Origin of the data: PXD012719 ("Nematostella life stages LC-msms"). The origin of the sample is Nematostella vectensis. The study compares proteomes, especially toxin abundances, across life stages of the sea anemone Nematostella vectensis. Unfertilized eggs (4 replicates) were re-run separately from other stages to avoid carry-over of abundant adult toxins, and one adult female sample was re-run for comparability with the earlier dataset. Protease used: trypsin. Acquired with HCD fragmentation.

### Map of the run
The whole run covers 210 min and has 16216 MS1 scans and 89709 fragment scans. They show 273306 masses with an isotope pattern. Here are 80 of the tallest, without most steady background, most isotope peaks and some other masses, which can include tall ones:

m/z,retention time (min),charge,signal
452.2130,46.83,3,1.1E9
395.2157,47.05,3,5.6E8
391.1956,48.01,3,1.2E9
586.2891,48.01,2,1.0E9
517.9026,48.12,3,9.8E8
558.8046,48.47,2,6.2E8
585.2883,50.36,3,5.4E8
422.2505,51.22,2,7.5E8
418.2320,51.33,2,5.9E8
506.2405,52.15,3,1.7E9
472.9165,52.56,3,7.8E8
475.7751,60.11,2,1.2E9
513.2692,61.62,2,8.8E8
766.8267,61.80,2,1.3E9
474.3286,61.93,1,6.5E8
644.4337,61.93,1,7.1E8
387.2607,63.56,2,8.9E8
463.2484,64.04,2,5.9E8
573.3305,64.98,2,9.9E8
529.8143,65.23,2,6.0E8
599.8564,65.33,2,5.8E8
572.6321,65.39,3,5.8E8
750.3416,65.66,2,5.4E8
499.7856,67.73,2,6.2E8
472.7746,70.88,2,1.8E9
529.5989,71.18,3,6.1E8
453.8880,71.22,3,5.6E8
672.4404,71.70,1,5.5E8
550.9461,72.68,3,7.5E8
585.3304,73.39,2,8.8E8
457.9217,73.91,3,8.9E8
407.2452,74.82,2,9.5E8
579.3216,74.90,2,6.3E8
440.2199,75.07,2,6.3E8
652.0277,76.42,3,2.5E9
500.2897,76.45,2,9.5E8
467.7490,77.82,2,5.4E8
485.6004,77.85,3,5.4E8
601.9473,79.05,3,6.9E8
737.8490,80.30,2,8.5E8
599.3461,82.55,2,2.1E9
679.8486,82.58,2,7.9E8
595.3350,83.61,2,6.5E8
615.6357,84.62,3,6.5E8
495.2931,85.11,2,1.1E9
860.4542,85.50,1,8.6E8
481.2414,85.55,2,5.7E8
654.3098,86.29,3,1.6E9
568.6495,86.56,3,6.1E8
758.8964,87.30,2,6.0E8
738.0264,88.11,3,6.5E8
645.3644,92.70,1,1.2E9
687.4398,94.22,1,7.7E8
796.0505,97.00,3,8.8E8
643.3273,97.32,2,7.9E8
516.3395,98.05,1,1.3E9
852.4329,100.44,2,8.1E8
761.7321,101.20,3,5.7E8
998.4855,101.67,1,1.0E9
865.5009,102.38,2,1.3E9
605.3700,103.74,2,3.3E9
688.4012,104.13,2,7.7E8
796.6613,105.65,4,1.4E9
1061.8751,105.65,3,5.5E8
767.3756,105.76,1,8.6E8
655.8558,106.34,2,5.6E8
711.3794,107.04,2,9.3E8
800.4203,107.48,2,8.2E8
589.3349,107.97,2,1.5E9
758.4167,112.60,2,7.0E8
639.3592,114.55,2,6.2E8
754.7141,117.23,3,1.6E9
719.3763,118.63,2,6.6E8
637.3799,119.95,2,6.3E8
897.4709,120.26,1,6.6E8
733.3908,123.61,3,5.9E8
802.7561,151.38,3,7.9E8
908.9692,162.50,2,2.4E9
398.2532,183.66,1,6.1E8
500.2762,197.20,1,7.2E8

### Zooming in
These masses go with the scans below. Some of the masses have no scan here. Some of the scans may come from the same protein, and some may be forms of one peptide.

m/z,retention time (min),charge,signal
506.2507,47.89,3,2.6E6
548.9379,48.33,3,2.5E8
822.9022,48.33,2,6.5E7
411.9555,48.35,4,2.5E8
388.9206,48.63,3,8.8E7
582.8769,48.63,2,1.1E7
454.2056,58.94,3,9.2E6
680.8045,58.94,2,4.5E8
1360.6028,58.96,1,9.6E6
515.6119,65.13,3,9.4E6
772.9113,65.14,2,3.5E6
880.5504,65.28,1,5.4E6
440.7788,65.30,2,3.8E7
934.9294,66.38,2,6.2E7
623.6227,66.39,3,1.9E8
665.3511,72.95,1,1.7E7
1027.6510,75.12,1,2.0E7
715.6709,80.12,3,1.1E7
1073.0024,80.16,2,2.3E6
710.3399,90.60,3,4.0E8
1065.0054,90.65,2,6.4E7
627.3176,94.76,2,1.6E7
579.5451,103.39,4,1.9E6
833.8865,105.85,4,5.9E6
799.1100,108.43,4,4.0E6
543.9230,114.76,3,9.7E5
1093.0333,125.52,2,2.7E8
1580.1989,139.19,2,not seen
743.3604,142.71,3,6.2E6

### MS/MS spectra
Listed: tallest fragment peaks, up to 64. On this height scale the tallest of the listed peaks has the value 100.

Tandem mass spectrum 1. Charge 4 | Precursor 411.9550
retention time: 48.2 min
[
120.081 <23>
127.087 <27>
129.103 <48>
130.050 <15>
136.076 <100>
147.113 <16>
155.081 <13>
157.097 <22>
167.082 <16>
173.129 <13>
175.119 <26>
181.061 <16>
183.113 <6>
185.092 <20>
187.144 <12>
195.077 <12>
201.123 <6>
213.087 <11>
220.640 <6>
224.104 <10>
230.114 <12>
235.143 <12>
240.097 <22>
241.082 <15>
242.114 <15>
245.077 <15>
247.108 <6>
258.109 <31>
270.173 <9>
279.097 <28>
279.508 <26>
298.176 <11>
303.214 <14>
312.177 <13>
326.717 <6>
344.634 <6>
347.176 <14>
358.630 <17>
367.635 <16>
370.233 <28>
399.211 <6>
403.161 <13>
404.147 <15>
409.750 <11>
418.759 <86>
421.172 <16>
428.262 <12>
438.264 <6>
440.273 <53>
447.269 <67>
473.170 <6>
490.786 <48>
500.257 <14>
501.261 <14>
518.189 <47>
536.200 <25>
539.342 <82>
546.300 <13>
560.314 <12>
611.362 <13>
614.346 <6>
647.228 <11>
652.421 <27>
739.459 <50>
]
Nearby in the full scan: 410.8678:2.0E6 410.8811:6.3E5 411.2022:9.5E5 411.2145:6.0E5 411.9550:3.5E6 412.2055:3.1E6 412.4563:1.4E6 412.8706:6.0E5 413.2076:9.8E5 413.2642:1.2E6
What it could be:
  QEYDESGPSIVHRK (confidence 99%)
Assignments:
* 127.087 = internal-GP-CO
* 129.103 = y1-H2O
* 136.076 = immonium Y
* 147.113 = y1
* 155.081 = internal-GP
* 157.097 = internal-PS-CO
* 167.082 = internal-PS-H2O
* 173.129 = internal-SI-CO
* 183.113 = internal-SI-H2O
* 185.092 = internal-PS
* 201.123 = internal-SI
* 220.640 = y3²⁺
* 224.104 = internal-SGP-H2O
* 230.114 = a2
* 240.097 = b2-H2O
* 241.082 = b2-NH3
* 242.114 = internal-SGP
* 245.077 = internal-DE
* 258.109 = b2
* 270.173 = y4²⁺
* 279.097 = internal-YD
* 279.508 = y7³⁺
* 298.176 = internal-PSI
* 303.214 = y2
* 326.717 = y5²⁺
* 370.233 = y6²⁺
* 403.161 = b3-H2O
* 404.147 = b3-NH3
* 409.750 = y7-H2O²⁺
* 418.759 = y7²⁺
* 421.172 = b3
* 438.264 = y8-H2O²⁺
* 440.273 = y3
* 447.269 = y8²⁺
* 490.786 = y9²⁺
* 518.189 = b4-H2O
* 536.200 = b4
* 539.342 = y4
* 546.300 = y10-H2O²⁺
* 647.228 = b5-H2O
* 652.421 = y5
* 739.459 = y6

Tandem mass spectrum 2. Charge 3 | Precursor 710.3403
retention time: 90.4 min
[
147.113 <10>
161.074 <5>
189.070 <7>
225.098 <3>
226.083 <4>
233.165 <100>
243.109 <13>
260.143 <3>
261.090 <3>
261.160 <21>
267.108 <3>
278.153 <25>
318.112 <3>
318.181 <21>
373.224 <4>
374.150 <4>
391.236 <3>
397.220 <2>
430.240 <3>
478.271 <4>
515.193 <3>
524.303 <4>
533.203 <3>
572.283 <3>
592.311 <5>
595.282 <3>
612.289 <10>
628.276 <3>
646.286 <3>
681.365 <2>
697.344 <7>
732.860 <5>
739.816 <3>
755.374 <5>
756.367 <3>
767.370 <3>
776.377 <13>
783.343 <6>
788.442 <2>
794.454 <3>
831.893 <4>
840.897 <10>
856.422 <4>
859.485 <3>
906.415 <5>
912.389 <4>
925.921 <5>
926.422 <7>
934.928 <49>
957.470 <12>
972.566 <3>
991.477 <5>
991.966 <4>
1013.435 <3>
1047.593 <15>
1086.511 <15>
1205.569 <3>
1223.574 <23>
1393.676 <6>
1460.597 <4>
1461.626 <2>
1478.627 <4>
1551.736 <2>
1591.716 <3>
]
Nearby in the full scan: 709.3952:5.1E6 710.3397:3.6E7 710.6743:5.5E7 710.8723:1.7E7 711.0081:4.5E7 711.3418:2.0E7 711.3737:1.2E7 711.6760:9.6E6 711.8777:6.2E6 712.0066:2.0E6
What it could be:
  FLGMESAGIHETTYNSIMK (confidence 99%)
Assignments:
* 147.113 = y1
* 161.074 = internal-GM-CO
* 189.070 = internal-GM
* 233.165 = a2
* 260.143 = y2-H2O
* 261.090 = internal-ME
* 261.160 = b2
* 267.108 = internal-HE
* 278.153 = y2
* 318.112 = internal-GME
* 318.181 = b3
* 373.224 = y3-H2O
* 391.236 = y3
* 478.271 = y4
* 592.311 = y5
* 612.289 = y10²⁺
* 697.344 = y12²⁺
* 732.860 = y13²⁺
* 755.374 = y6
* 767.370 = y14-H2O²⁺
* 776.377 = y14²⁺
* 831.893 = y15-H2O²⁺
* 840.897 = y15²⁺
* 856.422 = y7
* 906.415 = y16²⁺
* 925.921 = y17-H2O²⁺
* 926.422 = y17-H2O²⁺ M+1
* 934.928 = y17²⁺
* 957.470 = y8
* 991.477 = y18²⁺
* 1086.511 = y9
* 1205.569 = y10-H2O
* 1223.574 = y10
* 1393.676 = y12
* 1551.736 = y14

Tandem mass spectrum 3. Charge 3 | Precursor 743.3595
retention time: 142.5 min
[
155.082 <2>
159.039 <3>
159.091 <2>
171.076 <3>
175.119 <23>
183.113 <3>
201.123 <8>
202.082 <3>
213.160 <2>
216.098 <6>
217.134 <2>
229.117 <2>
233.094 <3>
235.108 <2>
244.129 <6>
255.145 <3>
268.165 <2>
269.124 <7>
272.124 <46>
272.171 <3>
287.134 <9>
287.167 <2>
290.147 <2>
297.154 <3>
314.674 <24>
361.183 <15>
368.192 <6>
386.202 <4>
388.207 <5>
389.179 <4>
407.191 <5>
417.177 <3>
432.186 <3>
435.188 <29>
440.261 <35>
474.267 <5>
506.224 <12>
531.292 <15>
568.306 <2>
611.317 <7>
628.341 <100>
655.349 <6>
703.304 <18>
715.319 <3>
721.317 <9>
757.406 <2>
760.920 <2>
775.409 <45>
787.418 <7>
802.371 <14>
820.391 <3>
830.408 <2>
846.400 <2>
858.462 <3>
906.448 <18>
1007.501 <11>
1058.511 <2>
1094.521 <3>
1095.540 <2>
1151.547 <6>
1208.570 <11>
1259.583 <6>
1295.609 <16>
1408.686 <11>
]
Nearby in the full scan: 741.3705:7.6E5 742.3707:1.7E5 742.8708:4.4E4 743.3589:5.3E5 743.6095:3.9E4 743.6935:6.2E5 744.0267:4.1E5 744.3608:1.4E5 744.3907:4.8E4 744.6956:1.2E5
What it could be:
  (carb)-DLYANTVLSGGSTMFPGIADR (confidence 90%)
Assignments:
* 155.082 = internal-PG
* 159.039 = b1
* 175.119 = y1
* 183.113 = internal-TV-H2O
* 201.123 = internal-TV
* 202.082 = internal-SGG
* 213.160 = internal-VL
* 216.098 = internal-NT
* 233.094 = internal-TM
* 235.108 = internal-YA
* 244.129 = a2
* 268.165 = internal-PGI
* 269.124 = internal-ANT-H2O
* 272.124 = b2
* 287.134 = internal-ANT
* 290.147 = y2
* 314.674 = y6²⁺
* 361.183 = y3
* 386.202 = internal-ANTV
* 388.207 = y7²⁺
* 407.191 = a3
* 417.177 = b3-H2O
* 435.188 = b3
* 474.267 = y4
* 506.224 = b4
* 531.292 = y5
* 611.317 = y6-NH3
* 628.341 = y6
* 703.304 = b6-H2O
* 721.317 = b6
* 757.406 = y7-H2O
* 775.409 = y7
* 802.371 = b7-H2O
* 820.391 = b7
* 906.448 = y8
* 1007.501 = y9
* 1094.521 = y10
* 1151.547 = y11
* 1208.570 = y12
* 1295.609 = y13
* 1408.686 = y14

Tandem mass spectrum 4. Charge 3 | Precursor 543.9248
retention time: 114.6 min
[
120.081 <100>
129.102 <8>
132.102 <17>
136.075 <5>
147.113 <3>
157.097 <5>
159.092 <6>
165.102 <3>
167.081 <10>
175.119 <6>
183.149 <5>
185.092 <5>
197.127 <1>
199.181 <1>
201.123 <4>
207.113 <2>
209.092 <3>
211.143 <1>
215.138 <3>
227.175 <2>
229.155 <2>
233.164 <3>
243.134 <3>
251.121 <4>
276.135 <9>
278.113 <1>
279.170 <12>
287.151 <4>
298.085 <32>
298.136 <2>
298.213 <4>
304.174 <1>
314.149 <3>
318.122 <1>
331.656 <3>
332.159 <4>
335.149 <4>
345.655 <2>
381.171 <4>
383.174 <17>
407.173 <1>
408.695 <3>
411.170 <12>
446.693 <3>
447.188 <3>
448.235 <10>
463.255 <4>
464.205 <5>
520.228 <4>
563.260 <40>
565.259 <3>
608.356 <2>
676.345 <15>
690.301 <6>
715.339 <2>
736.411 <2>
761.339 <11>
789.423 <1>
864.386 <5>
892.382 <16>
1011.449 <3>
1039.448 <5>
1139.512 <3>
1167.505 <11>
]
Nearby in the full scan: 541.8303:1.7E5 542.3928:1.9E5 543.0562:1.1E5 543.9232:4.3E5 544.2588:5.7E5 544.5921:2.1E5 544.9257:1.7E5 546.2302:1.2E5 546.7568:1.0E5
What it could be:
  FRC(cam)PEAMFQPSFL (confidence 99%)
Assignments:
* 120.081 = immonium F
* 132.102 = y1
* 157.097 = internal-PS-CO
* 167.081 = internal-PS-H2O
* 185.092 = internal-PS
* 276.135 = internal-FQ
* 279.170 = y2
* 287.151 = b2-NH3
* 304.174 = b2
* 314.149 = internal-PSF-H2O
* 332.159 = internal-PSF
* 345.655 = b5²⁺
* 381.171 = b6²⁺
* 407.173 = internal-MFQ
* 446.693 = b7²⁺
* 463.255 = y4
* 464.205 = b3
* 520.228 = b8²⁺
* 690.301 = b5
* 761.339 = b6
* 864.386 = a7
* 892.382 = b7
* 1011.449 = a8
* 1039.448 = b8
* 1139.512 = a9
* 1167.505 = b9

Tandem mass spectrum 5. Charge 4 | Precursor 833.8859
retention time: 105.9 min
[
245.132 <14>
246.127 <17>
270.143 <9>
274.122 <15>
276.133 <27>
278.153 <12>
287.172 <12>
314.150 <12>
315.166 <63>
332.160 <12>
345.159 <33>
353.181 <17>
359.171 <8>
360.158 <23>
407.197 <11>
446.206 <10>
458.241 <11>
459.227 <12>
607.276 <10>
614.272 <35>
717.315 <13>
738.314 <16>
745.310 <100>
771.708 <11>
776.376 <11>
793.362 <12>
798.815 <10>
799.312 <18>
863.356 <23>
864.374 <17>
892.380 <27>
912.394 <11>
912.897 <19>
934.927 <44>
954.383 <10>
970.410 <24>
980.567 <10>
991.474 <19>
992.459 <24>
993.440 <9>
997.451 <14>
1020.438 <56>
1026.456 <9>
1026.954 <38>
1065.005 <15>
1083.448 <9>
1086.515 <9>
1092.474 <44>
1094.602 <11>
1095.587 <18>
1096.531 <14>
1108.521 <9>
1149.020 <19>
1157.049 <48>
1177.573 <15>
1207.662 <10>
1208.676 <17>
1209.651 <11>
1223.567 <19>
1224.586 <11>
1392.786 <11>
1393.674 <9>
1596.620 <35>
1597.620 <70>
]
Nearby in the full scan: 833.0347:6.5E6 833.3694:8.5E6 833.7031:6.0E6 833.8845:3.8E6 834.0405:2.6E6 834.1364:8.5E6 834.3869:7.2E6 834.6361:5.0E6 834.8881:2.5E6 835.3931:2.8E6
Relative to scan 2, this peptide measures about 1203.52 Da heavier. Recurring here: scan 2's y2, y9, y10, y12, y14²⁺ and y18²⁺.
What it could be:
  RC(cam)PEAMFQPSFLGMESAGIHETTYNSIMK (confidence 90%)
Assignments:
* 278.153 = y2
* 314.150 = internal-PSF-H2O
* 315.166 = internal-NSI
* 332.160 = internal-PSF
* 446.206 = internal-NSIM
* 614.272 = b5
* 717.315 = a6
* 745.310 = b6
* 771.708 = y21³⁺
* 776.376 = y14²⁺
* 892.380 = b7
* 991.474 = y18²⁺
* 1020.438 = b8
* 1065.005 = y19²⁺
* 1086.515 = y9
* 1108.521 = y20²⁺
* 1157.049 = y21²⁺
* 1223.567 = y10
* 1393.674 = y12

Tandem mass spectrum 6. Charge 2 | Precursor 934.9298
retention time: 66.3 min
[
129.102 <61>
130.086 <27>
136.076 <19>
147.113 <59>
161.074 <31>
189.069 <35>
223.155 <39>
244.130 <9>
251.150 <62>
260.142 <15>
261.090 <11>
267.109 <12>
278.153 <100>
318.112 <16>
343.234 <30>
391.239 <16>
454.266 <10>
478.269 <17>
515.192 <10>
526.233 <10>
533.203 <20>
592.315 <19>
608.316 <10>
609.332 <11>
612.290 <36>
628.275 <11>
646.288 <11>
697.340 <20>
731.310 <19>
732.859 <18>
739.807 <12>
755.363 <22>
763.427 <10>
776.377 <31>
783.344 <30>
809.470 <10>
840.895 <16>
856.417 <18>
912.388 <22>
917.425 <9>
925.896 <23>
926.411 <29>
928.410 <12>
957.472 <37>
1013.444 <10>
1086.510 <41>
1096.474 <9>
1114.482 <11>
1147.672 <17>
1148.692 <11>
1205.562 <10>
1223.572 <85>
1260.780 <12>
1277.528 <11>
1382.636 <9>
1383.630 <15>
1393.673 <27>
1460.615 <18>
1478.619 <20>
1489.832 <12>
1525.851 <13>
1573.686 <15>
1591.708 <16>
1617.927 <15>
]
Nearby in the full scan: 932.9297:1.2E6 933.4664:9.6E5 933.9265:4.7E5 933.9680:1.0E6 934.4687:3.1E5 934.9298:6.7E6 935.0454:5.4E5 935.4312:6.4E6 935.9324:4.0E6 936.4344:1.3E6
Against scan 2, this peptide measures about 260.15 Da lighter. The peaks in common include that scan's y9, y10, y10²⁺, y12, y12²⁺, y13²⁺, y14²⁺ and y15²⁺.
What it could be:
  GMESAGIHETTYNSIMK (confidence 99%)
Assignments:
* 129.102 = y1-H2O
* 130.086 = y1-NH3
* 136.076 = immonium Y
* 147.113 = y1
* 161.074 = a2
* 189.069 = b2
* 223.155 = internal-IH-CO
* 251.150 = internal-IH
* 260.142 = y2-H2O
* 261.090 = internal-ME
* 267.109 = internal-HE
* 278.153 = y2
* 318.112 = b3
* 391.239 = y3
* 478.269 = y4
* 515.192 = b6-H2O
* 533.203 = b6
* 592.315 = y5
* 612.290 = y10²⁺
* 628.275 = b7-H2O
* 646.288 = b7
* 697.340 = y12²⁺
* 731.310 = b14-NH3²⁺
* 732.859 = y13²⁺
* 739.807 = b14²⁺
* 776.377 = y14²⁺
* 783.344 = b8
* 840.895 = y15²⁺
* 856.417 = y7
* 912.388 = b9
* 926.411 = precursor-NH3²⁺
* 957.472 = y8
* 1013.444 = b10
* 1086.510 = y9
* 1096.474 = b11-H2O
* 1114.482 = b11
* 1205.562 = y10-H2O
* 1223.572 = y10
* 1393.673 = y12
* 1460.615 = b14-H2O
* 1478.619 = b14
* 1573.686 = b15-H2O
* 1591.708 = b15

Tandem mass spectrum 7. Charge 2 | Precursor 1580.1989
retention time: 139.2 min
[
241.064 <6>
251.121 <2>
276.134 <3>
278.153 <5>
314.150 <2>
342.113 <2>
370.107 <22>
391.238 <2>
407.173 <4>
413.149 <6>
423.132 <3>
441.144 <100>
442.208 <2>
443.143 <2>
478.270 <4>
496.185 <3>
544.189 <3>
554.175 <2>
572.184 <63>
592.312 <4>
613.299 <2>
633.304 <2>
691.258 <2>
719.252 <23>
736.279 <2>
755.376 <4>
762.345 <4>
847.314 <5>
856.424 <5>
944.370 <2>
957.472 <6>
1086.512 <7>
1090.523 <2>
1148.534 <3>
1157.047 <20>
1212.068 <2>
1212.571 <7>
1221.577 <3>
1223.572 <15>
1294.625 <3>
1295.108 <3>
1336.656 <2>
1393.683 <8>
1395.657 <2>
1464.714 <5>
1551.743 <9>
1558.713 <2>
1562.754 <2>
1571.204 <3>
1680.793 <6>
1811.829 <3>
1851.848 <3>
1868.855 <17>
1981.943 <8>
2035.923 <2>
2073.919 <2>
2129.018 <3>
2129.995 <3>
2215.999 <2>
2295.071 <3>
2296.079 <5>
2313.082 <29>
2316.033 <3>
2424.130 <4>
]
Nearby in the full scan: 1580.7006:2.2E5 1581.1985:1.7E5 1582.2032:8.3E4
Against scan 5, this peptide measures about 173.13 Da lighter. Shared peaks include that scan's y2, y9, y10, y12 and y21²⁺. Shifted by that mass: scan 5's b5 to 441.144 (b4 here), b6 to 572.184 (b5 here), b7 to 719.252 (b6 here), b8 to 847.314 (b7 here).
What it could be:
  C(pyrocam)PEAMFQPSFLGMESAGIHETTYNSIMK (confidence 75%)
  another sequence or form (confidence 25%)
Assignments:
* 241.064 = b2
* 276.134 = internal-FQ
* 278.153 = y2
* 342.113 = a3
* 370.107 = b3
* 391.238 = y3
* 407.173 = internal-MFQ
* 413.149 = a4
* 423.132 = b4-H2O
* 441.144 = b4
* 478.270 = y4
* 544.189 = a5
* 554.175 = b5-H2O
* 572.184 = b5
* 592.312 = y5
* 633.304 = internal-PSFLGM
* 691.258 = a6
* 719.252 = b6
* 755.376 = y6
* 847.314 = b7
* 856.424 = y7
* 944.370 = b8
* 957.472 = y8
* 1086.512 = y9
* 1148.534 = y21-NH3²⁺
* 1157.047 = y21²⁺
* 1212.068 = y22-H2O²⁺
* 1212.571 = y22-NH3²⁺
* 1223.572 = y10
* 1336.656 = y11
* 1393.683 = y12
* 1395.657 = y25²⁺
* 1464.714 = y13
* 1551.743 = y14
* 1571.204 = precursor-H2O²⁺
* 1680.793 = y15
* 1811.829 = y16
* 1868.855 = y17
* 1981.943 = y18
* 2129.018 = y19
* 2295.071 = y21-H2O
* 2296.079 = y21-NH3
* 2313.082 = y21
* 2424.130 = y22-NH3

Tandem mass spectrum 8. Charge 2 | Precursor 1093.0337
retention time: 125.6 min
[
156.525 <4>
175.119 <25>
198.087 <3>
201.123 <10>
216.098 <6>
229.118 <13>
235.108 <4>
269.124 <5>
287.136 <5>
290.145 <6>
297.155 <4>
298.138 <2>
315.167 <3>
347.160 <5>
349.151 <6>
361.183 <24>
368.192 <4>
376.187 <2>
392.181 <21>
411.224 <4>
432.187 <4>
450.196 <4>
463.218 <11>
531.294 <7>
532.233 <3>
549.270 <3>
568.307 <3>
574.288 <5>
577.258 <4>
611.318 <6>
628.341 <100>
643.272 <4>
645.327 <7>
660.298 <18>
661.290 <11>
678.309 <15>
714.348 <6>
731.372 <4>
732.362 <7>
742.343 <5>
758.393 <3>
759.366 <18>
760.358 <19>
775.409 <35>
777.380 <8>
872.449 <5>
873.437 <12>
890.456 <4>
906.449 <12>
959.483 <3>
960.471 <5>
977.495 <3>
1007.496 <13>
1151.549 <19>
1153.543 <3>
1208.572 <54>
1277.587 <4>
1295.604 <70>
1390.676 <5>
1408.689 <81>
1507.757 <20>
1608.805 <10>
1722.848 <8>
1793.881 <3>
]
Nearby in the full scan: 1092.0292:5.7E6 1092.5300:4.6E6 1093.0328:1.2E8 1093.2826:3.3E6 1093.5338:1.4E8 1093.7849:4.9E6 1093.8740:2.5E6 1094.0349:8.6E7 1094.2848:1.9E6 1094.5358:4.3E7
Against scan 3, the neutral mass is about 43.00 Da lighter. Shared peaks include scan 3's y6, y7, y8, y9, y11, y12, y13 and y14. Moved by the same mass: scan 3's b2 to 229.118, b3 to 392.181, b4 to 463.218, b6 to 678.309, b7 to 777.380.
What it could be:
  DLYANTVLSGGSTMFPGIADR (confidence 99%)
Assignments:
* 175.119 = y1
* 198.087 = internal-NT-H2O
* 201.123 = a2
* 216.098 = internal-NT
* 229.118 = b2
* 235.108 = internal-YA
* 269.124 = internal-ANT-H2O
* 287.136 = internal-ANT
* 290.145 = y2
* 297.155 = internal-NTV-H2O
* 315.167 = internal-NTV
* 349.151 = internal-YAN
* 361.183 = y3
* 392.181 = b3
* 450.196 = internal-YANT
* 463.218 = b4
* 549.270 = a5
* 577.258 = b5
* 611.318 = y6-NH3
* 628.341 = y6
* 660.298 = b6-H2O
* 678.309 = b6
* 759.366 = b7-H2O
* 760.358 = b7-NH3
* 775.409 = y7
* 777.380 = b7
* 872.449 = b8-H2O
* 873.437 = b8-NH3
* 890.456 = b8
* 906.449 = y8
* 959.483 = b9-H2O
* 960.471 = b9-NH3
* 977.495 = b9
* 1007.496 = y9
* 1151.549 = y11
* 1208.572 = y12
* 1277.587 = y13-H2O
* 1295.604 = y13
* 1390.676 = y14-H2O
* 1408.689 = y14
* 1507.757 = y15
* 1608.805 = y16
* 1722.848 = y17
* 1793.881 = y18

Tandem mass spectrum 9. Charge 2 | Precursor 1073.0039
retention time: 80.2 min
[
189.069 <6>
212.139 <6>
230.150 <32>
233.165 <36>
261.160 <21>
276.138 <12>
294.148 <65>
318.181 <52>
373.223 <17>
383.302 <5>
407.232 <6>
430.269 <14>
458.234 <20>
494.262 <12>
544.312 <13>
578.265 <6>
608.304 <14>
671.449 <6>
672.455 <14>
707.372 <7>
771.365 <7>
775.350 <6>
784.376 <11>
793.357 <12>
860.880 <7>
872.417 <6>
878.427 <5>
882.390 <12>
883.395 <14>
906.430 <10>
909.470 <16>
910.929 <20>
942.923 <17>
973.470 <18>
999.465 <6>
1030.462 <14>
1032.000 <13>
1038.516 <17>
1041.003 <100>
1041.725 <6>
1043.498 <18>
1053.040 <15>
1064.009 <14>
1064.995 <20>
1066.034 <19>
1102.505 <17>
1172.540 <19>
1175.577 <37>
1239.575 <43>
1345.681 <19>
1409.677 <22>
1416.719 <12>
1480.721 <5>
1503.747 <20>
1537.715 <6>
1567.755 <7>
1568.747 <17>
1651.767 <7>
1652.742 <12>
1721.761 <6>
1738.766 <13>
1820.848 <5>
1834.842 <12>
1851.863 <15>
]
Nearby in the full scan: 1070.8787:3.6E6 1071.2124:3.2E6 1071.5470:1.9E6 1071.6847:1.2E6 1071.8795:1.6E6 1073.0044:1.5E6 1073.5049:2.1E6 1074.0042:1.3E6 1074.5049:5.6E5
Compared with scan 2, this peptide measures about 15.99 Da heavier. The peaks in common include that scan's b2 and b3. Shifted by that mass: that scan's y2 to 294.148, y3 to 407.232, y4 to 494.262, y5 to 608.304, y6 to 771.365.
What it could be:
  FLGMESAGIHETTYNSIM(ox)K (confidence 99%)
Assignments:
* 189.069 = internal-GM
* 230.150 = y2-CH4SO
* 233.165 = a2
* 261.160 = b2
* 276.138 = y2-H2O
* 294.148 = y2
* 318.181 = b3
* 407.232 = y3
* 430.269 = y4-CH4SO
* 494.262 = y4
* 544.312 = y5-CH4SO
* 578.265 = b5
* 608.304 = y5
* 707.372 = y6-CH4SO
* 771.365 = y6
* 775.350 = b8-H2O
* 784.376 = y14²⁺
* 793.357 = b8
* 860.880 = b16-H2O²⁺
* 872.417 = y7
* 906.430 = b9
* 909.470 = y8-CH4SO
* 910.929 = y17-CH4SO²⁺
* 942.923 = y17²⁺
* 973.470 = y8
* 999.465 = y18²⁺
* 1038.516 = y9-CH4SO
* 1041.003 = precursor-CH4SO²⁺
* 1043.498 = b10
* 1064.009 = precursor-H2O²⁺
* 1102.505 = y9
* 1172.540 = b11
* 1175.577 = y10-CH4SO
* 1239.575 = y10
* 1345.681 = y12-CH4SO
* 1409.677 = y12
* 1416.719 = y13-CH4SO
* 1480.721 = y13
* 1503.747 = y14-CH4SO
* 1537.715 = b14
* 1567.755 = y14
* 1651.767 = b15
* 1721.761 = b16-NH3
* 1738.766 = b16
* 1820.848 = y17-CH4SO
* 1834.842 = b17-NH3
* 1851.863 = b17

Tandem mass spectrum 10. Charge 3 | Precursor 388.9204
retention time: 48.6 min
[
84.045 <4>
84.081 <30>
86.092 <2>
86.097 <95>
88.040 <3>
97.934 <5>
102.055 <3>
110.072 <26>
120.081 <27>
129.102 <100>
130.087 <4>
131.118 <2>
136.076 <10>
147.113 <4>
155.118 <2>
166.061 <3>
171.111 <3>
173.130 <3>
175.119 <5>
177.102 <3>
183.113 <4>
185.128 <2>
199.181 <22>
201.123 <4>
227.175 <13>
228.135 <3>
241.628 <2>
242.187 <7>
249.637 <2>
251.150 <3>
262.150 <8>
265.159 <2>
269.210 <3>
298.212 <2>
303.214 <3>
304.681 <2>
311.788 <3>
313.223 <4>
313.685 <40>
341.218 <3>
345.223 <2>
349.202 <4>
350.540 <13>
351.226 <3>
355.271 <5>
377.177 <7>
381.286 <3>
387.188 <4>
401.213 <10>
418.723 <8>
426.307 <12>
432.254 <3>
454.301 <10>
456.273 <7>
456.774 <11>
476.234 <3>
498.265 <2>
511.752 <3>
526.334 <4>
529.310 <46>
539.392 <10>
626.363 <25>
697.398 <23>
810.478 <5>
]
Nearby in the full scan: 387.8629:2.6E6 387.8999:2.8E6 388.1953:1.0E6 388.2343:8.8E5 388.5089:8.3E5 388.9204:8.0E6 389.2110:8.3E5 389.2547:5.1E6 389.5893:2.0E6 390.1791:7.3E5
What it could be:
  IKIIAPPERK (confidence 99%)
Assignments:
* 84.045 = immonium E-H2O
* 84.081 = immonium K-NH3
* 86.097 = immonium L/I
* 102.055 = immonium E
* 129.102 = y1-H2O
* 130.087 = y1-NH3
* 147.113 = y1
* 185.128 = internal-IA
* 199.181 = internal-II-CO
* 227.175 = internal-II
* 242.187 = b2
* 265.159 = y4²⁺
* 298.212 = internal-IIA
* 303.214 = y2
* 304.681 = y5-H2O²⁺
* 313.685 = y5²⁺
* 349.202 = y6²⁺
* 351.226 = y9³⁺
* 355.271 = b3
* 426.307 = internal-KIIA
* 432.254 = y3
* 526.334 = y9²⁺
* 529.310 = y4
* 539.392 = b5
* 626.363 = y5
* 697.398 = y6
* 810.478 = y7

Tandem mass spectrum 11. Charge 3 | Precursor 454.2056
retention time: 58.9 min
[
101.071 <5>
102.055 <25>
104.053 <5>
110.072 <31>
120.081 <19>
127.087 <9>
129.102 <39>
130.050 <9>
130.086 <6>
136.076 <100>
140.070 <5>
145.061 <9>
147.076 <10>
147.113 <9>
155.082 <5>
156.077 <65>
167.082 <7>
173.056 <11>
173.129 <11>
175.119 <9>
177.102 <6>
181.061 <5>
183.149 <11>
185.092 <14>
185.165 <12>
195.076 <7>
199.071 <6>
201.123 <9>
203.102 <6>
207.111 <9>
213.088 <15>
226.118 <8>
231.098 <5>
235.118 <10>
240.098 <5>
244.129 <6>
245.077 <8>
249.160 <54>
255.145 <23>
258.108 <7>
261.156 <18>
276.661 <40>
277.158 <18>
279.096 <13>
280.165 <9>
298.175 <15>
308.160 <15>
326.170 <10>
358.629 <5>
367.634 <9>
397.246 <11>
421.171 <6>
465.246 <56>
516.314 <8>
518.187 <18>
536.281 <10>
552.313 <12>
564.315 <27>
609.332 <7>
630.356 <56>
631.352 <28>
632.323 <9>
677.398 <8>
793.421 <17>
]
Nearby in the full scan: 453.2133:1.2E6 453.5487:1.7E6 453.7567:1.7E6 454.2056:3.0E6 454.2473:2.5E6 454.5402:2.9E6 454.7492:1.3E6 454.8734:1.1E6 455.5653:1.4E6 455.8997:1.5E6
Relative to scan 1, the neutral mass is about 284.20 Da lighter. Shared peaks include scan 1's b2 and b3. Shifted by that mass, divided by the ion's charge: that scan's y3 to 156.077 (y1 here), y4 to 255.145 (y2 here), y7²⁺ to 276.661 (y5²⁺ here).
What it could be:
  QEYDESGPSIVH (confidence 99%)
Assignments:
* 101.071 = a1
* 102.055 = immonium E
* 110.072 = immonium H
* 136.076 = immonium Y
* 156.077 = y1
* 240.098 = b2-H2O
* 255.145 = y2
* 258.108 = b2
* 276.661 = y5²⁺
* 280.165 = internal-PSI-H2O
* 298.175 = internal-PSI
* 397.246 = internal-PSIV
* 421.171 = b3
* 518.187 = b4-H2O
* 552.313 = y5
* 609.332 = y6

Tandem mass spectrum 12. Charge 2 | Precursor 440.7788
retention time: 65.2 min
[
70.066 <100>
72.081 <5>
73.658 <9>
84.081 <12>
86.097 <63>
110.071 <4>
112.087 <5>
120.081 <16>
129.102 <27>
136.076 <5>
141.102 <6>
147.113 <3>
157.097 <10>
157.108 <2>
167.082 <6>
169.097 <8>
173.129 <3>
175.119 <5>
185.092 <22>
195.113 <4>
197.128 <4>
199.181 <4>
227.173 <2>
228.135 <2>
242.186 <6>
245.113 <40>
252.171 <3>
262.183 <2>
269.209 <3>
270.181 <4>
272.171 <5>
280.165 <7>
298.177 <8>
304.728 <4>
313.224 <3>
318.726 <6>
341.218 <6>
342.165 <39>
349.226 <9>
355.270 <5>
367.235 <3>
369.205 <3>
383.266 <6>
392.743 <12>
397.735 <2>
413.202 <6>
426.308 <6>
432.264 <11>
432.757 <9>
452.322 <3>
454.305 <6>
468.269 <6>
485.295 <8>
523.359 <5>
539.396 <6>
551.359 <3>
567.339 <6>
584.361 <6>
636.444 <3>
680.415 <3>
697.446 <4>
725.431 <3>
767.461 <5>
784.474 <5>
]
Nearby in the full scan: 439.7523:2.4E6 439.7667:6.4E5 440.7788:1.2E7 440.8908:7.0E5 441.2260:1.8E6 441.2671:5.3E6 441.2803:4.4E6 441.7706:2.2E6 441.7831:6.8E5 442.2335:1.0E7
Compared with scan 10, the neutral mass is about 284.20 Da lighter. The peaks in common include that scan's b2, b3 and b5. Shifted by that mass: scan 10's y4 to 245.113 (y2 here), y5 to 342.165 (y3 here), y6 to 413.202 (y4 here).
What it could be:
  IKIIAPPE (confidence 95%)
Assignments:
* 70.066 = immonium P
* 84.081 = immonium K-NH3
* 86.097 = immonium L/I
* 141.102 = internal-AP-CO
* 169.097 = internal-AP
* 195.113 = internal-PP
* 242.186 = b2
* 245.113 = y2
* 318.726 = b6²⁺
* 342.165 = y3
* 355.270 = b3
* 413.202 = y4
* 426.308 = internal-KIIA
* 432.264 = precursor-NH3²⁺
* 539.396 = b5
* 636.444 = b6
* 767.461 = y7

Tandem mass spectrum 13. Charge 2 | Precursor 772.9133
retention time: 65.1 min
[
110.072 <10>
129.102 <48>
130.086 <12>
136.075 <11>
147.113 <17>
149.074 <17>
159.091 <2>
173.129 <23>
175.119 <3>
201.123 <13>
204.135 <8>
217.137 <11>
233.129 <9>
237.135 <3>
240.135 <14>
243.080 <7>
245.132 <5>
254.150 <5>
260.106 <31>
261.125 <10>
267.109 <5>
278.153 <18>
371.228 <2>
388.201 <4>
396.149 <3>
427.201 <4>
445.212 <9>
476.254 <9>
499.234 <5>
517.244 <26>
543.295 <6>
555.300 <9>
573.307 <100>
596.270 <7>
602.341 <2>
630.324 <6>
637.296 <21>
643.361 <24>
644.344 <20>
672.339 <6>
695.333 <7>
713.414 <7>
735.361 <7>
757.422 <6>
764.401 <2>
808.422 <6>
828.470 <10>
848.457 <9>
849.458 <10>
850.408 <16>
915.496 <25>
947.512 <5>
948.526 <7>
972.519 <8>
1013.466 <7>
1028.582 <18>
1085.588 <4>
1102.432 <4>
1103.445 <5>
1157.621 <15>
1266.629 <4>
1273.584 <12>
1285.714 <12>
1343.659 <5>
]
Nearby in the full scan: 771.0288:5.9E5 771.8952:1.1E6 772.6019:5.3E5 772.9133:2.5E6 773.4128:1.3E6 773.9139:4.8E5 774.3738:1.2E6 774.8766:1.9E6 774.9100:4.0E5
What it could be:
  MQKEISALAPPTMK (confidence 99%)
Assignments:
* 129.102 = y1-H2O
* 130.086 = y1-NH3
* 147.113 = y1
* 173.129 = internal-IS-CO
* 201.123 = internal-IS
* 243.080 = b2-NH3
* 260.106 = b2
* 261.125 = y2-NH3
* 278.153 = y2
* 371.228 = internal-KEI
* 388.201 = b3
* 427.201 = internal-PPTM
* 476.254 = y4
* 499.234 = b4-H2O
* 517.244 = b4
* 555.300 = y5-H2O
* 573.307 = y5
* 630.324 = b5
* 643.361 = y12²⁺
* 644.344 = y6
* 757.422 = y7
* 764.401 = precursor-NH3²⁺
* 828.470 = y8
* 915.496 = y9
* 972.519 = b9
* 1028.582 = y10
* 1157.621 = y11
* 1285.714 = y12

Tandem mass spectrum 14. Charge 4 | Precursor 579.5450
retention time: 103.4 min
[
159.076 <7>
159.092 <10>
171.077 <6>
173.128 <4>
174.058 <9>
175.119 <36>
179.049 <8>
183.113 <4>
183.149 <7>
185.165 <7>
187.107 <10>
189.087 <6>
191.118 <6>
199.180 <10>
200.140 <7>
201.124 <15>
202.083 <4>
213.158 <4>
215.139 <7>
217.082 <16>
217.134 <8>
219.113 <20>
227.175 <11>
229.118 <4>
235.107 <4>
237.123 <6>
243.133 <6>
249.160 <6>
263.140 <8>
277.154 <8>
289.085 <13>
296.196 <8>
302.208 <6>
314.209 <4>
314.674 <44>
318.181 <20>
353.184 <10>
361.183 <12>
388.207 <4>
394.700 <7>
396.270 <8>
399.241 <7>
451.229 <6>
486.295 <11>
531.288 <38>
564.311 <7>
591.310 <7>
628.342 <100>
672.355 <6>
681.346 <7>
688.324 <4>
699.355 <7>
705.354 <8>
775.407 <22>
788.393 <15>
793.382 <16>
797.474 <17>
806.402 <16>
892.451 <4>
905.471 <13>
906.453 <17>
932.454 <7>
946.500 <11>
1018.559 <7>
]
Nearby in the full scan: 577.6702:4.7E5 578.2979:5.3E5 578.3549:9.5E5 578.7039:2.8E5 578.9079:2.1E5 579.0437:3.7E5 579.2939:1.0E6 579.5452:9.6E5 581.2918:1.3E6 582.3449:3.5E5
What it could be:
  KDLYANTVLSGGSTMFPGIADR at M+2 (confidence 99%)
Assignments:
* 171.077 = internal-ST-H2O
* 173.128 = internal-TV-CO
* 175.119 = y1
* 183.113 = internal-TV-H2O
* 185.165 = internal-VL-CO
* 189.087 = internal-ST
* 201.124 = internal-TV
* 202.083 = internal-SGG
* 213.158 = internal-VL
* 229.118 = internal-DL
* 235.107 = internal-YA
* 249.160 = internal-LY-CO
* 277.154 = internal-LY
* 296.196 = internal-TVL-H2O
* 314.209 = internal-TVL
* 314.674 = y6²⁺
* 353.184 = b6²⁺
* 361.183 = y3
* 388.207 = y7²⁺
* 394.700 = b7-H2O²⁺
* 531.288 = y5
* 591.310 = b5
* 628.342 = y6
* 688.324 = b6-NH3
* 705.354 = b6
* 775.407 = y7
* 788.393 = b7-H2O
* 806.402 = b7
* 905.471 = b8
* 906.453 = y8
* 1018.559 = b9

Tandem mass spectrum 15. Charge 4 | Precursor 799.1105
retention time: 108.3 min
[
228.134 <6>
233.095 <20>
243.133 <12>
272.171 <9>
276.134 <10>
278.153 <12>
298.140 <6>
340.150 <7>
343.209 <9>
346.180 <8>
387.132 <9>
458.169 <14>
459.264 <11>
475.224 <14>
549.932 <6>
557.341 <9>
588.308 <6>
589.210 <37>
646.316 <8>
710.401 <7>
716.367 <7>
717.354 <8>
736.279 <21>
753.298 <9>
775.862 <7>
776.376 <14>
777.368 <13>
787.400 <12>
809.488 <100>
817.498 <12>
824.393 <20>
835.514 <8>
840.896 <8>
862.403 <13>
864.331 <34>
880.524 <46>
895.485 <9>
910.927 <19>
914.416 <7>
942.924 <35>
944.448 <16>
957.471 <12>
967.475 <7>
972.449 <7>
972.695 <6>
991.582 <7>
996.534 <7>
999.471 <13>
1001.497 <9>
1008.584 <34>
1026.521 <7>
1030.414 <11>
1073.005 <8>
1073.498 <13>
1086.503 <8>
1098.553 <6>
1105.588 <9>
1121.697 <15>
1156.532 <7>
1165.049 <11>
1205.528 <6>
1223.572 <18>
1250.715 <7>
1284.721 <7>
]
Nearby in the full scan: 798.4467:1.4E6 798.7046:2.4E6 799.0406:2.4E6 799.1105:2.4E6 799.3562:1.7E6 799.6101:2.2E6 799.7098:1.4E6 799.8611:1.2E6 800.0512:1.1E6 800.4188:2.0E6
What it could be:
  C(cam)PEAMFQPSFLGM(ox)ESAGIHETTYNSIMK at M+1 (confidence 99%)
Assignments:
* 278.153 = y2
* 298.140 = internal-PEA
* 387.132 = b3
* 458.169 = b4
* 589.210 = b5
* 736.279 = b6
* 776.376 = y14²⁺
* 840.896 = y15²⁺
* 864.331 = b7
* 910.927 = y17-CH4SO²⁺
* 914.416 = y16²⁺
* 942.924 = y17²⁺
* 957.471 = y8
* 967.475 = y18-CH4SO²⁺
* 999.471 = y18²⁺
* 1030.414 = b9-H2O
* 1073.005 = y19²⁺
* 1073.498 = y19²⁺ M+1
* 1086.503 = y9
* 1156.532 = y21-NH3²⁺
* 1165.049 = y21²⁺
* 1223.572 = y10

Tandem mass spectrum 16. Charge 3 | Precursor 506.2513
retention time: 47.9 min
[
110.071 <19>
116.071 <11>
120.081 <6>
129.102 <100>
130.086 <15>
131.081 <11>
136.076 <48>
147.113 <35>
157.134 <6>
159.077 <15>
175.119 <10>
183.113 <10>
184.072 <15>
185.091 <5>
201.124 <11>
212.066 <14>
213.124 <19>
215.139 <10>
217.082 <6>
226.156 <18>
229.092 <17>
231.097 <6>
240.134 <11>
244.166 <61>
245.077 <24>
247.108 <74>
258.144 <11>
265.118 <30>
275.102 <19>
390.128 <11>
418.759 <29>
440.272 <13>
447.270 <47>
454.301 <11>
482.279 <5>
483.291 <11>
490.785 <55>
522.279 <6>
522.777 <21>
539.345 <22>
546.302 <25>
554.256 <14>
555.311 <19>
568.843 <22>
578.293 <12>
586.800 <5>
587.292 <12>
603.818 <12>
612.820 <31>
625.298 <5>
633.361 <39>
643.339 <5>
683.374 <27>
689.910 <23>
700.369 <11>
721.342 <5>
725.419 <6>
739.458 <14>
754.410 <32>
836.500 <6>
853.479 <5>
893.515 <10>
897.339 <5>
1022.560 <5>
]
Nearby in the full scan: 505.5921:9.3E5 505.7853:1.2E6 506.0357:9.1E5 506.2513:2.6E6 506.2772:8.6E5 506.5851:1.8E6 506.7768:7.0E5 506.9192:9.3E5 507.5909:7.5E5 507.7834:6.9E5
Relative to scan 1, the neutral mass is about 128.06 Da lighter. Recurring here: that scan's y1, y3, y4, y6, y7²⁺, y8²⁺ and y9²⁺.
What it could be:
  EYDESGPSIVHRK (confidence 99%)
Assignments:
* 110.071 = immonium H
* 129.102 = y1-H2O
* 130.086 = y1-NH3
* 136.076 = immonium Y
* 147.113 = y1
* 265.118 = a2
* 275.102 = b2-H2O
* 390.128 = b3-H2O
* 418.759 = y7²⁺
* 440.272 = y3
* 447.270 = y8²⁺
* 490.785 = y9²⁺
* 539.345 = y4
* 546.302 = y10-H2O²⁺
* 555.311 = y10²⁺
* 603.818 = y11-H2O²⁺
* 612.820 = y11²⁺
* 739.458 = y6

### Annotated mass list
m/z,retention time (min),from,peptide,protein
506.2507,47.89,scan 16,EYDESGPSIVHRK,Actin (A7SEB1)
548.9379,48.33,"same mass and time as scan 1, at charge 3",QEYDESGPSIVHRK,Actin (A7SEB1)
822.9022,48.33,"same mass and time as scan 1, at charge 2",QEYDESGPSIVHRK,Actin (A7SEB1)
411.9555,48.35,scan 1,QEYDESGPSIVHRK,Actin (A7SEB1)
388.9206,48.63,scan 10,IKIIAPPERK,Actin (A7SEB1)
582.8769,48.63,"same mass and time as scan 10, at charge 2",IKIIAPPERK,Actin (A7SEB1)
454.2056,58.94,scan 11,QEYDESGPSIVH,Actin (A7SEB1)
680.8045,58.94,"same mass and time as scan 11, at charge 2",QEYDESGPSIVH,Actin (A7SEB1)
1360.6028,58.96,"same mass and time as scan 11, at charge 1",QEYDESGPSIVH,Actin (A7SEB1)
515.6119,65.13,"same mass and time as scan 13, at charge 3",MQKEISALAPPTMK,Actin (A7SEB1)
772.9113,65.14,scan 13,MQKEISALAPPTMK,Actin (A7SEB1)
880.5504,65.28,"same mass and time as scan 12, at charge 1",IKIIAPPE,Actin (A7SEB1)
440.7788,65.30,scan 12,IKIIAPPE,Actin (A7SEB1)
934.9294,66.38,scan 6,GMESAGIHETTYNSIMK,Actin (A7SEB1)
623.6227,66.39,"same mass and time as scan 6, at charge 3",GMESAGIHETTYNSIMK,Actin (A7SEB1)
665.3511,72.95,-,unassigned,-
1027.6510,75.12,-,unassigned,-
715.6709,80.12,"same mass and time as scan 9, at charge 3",FLGMESAGIHETTYNSIM(ox)K,Actin (A7SEB1)
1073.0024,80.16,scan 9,FLGMESAGIHETTYNSIM(ox)K,Actin (A7SEB1)
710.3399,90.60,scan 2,FLGMESAGIHETTYNSIMK,Actin (A7SEB1)
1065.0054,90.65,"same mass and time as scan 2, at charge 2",FLGMESAGIHETTYNSIMK,Actin (A7SEB1)
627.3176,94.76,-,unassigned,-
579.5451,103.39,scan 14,KDLYANTVLSGGSTMFPGIADR at M+2,Actin (A7SEB1)
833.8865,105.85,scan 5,RC(cam)PEAMFQPSFLGMESAGIHETTYNSIMK,Actin (A7SEB1)
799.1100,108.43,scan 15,C(cam)PEAMFQPSFLGM(ox)ESAGIHETTYNSIMK at M+1,Actin (A7SEB1)
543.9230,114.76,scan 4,FRC(cam)PEAMFQPSFL,Actin (A7SEB1)
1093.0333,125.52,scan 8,DLYANTVLSGGSTMFPGIADR,Actin (A7SEB1)
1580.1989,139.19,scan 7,C(pyrocam)PEAMFQPSFLGMESAGIHETTYNSIMK (uncertain),"Actin (A7SEB1), if the peptide is right"
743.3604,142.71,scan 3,(carb)-DLYANTVLSGGSTMFPGIADR,Actin (A7SEB1)

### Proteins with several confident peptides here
- Scans 1, 2, 3, 4, 5, 6, 8, 9, 10, 11, 12, 13, 14, 15 and 16: 13 peptides of Actin (NEMVEDRAFT_v1g169611, A7SEB1). These scans cover residues 255-284, 291-336 and 360-373 of its 375 residues. Scan 7 may belong here too.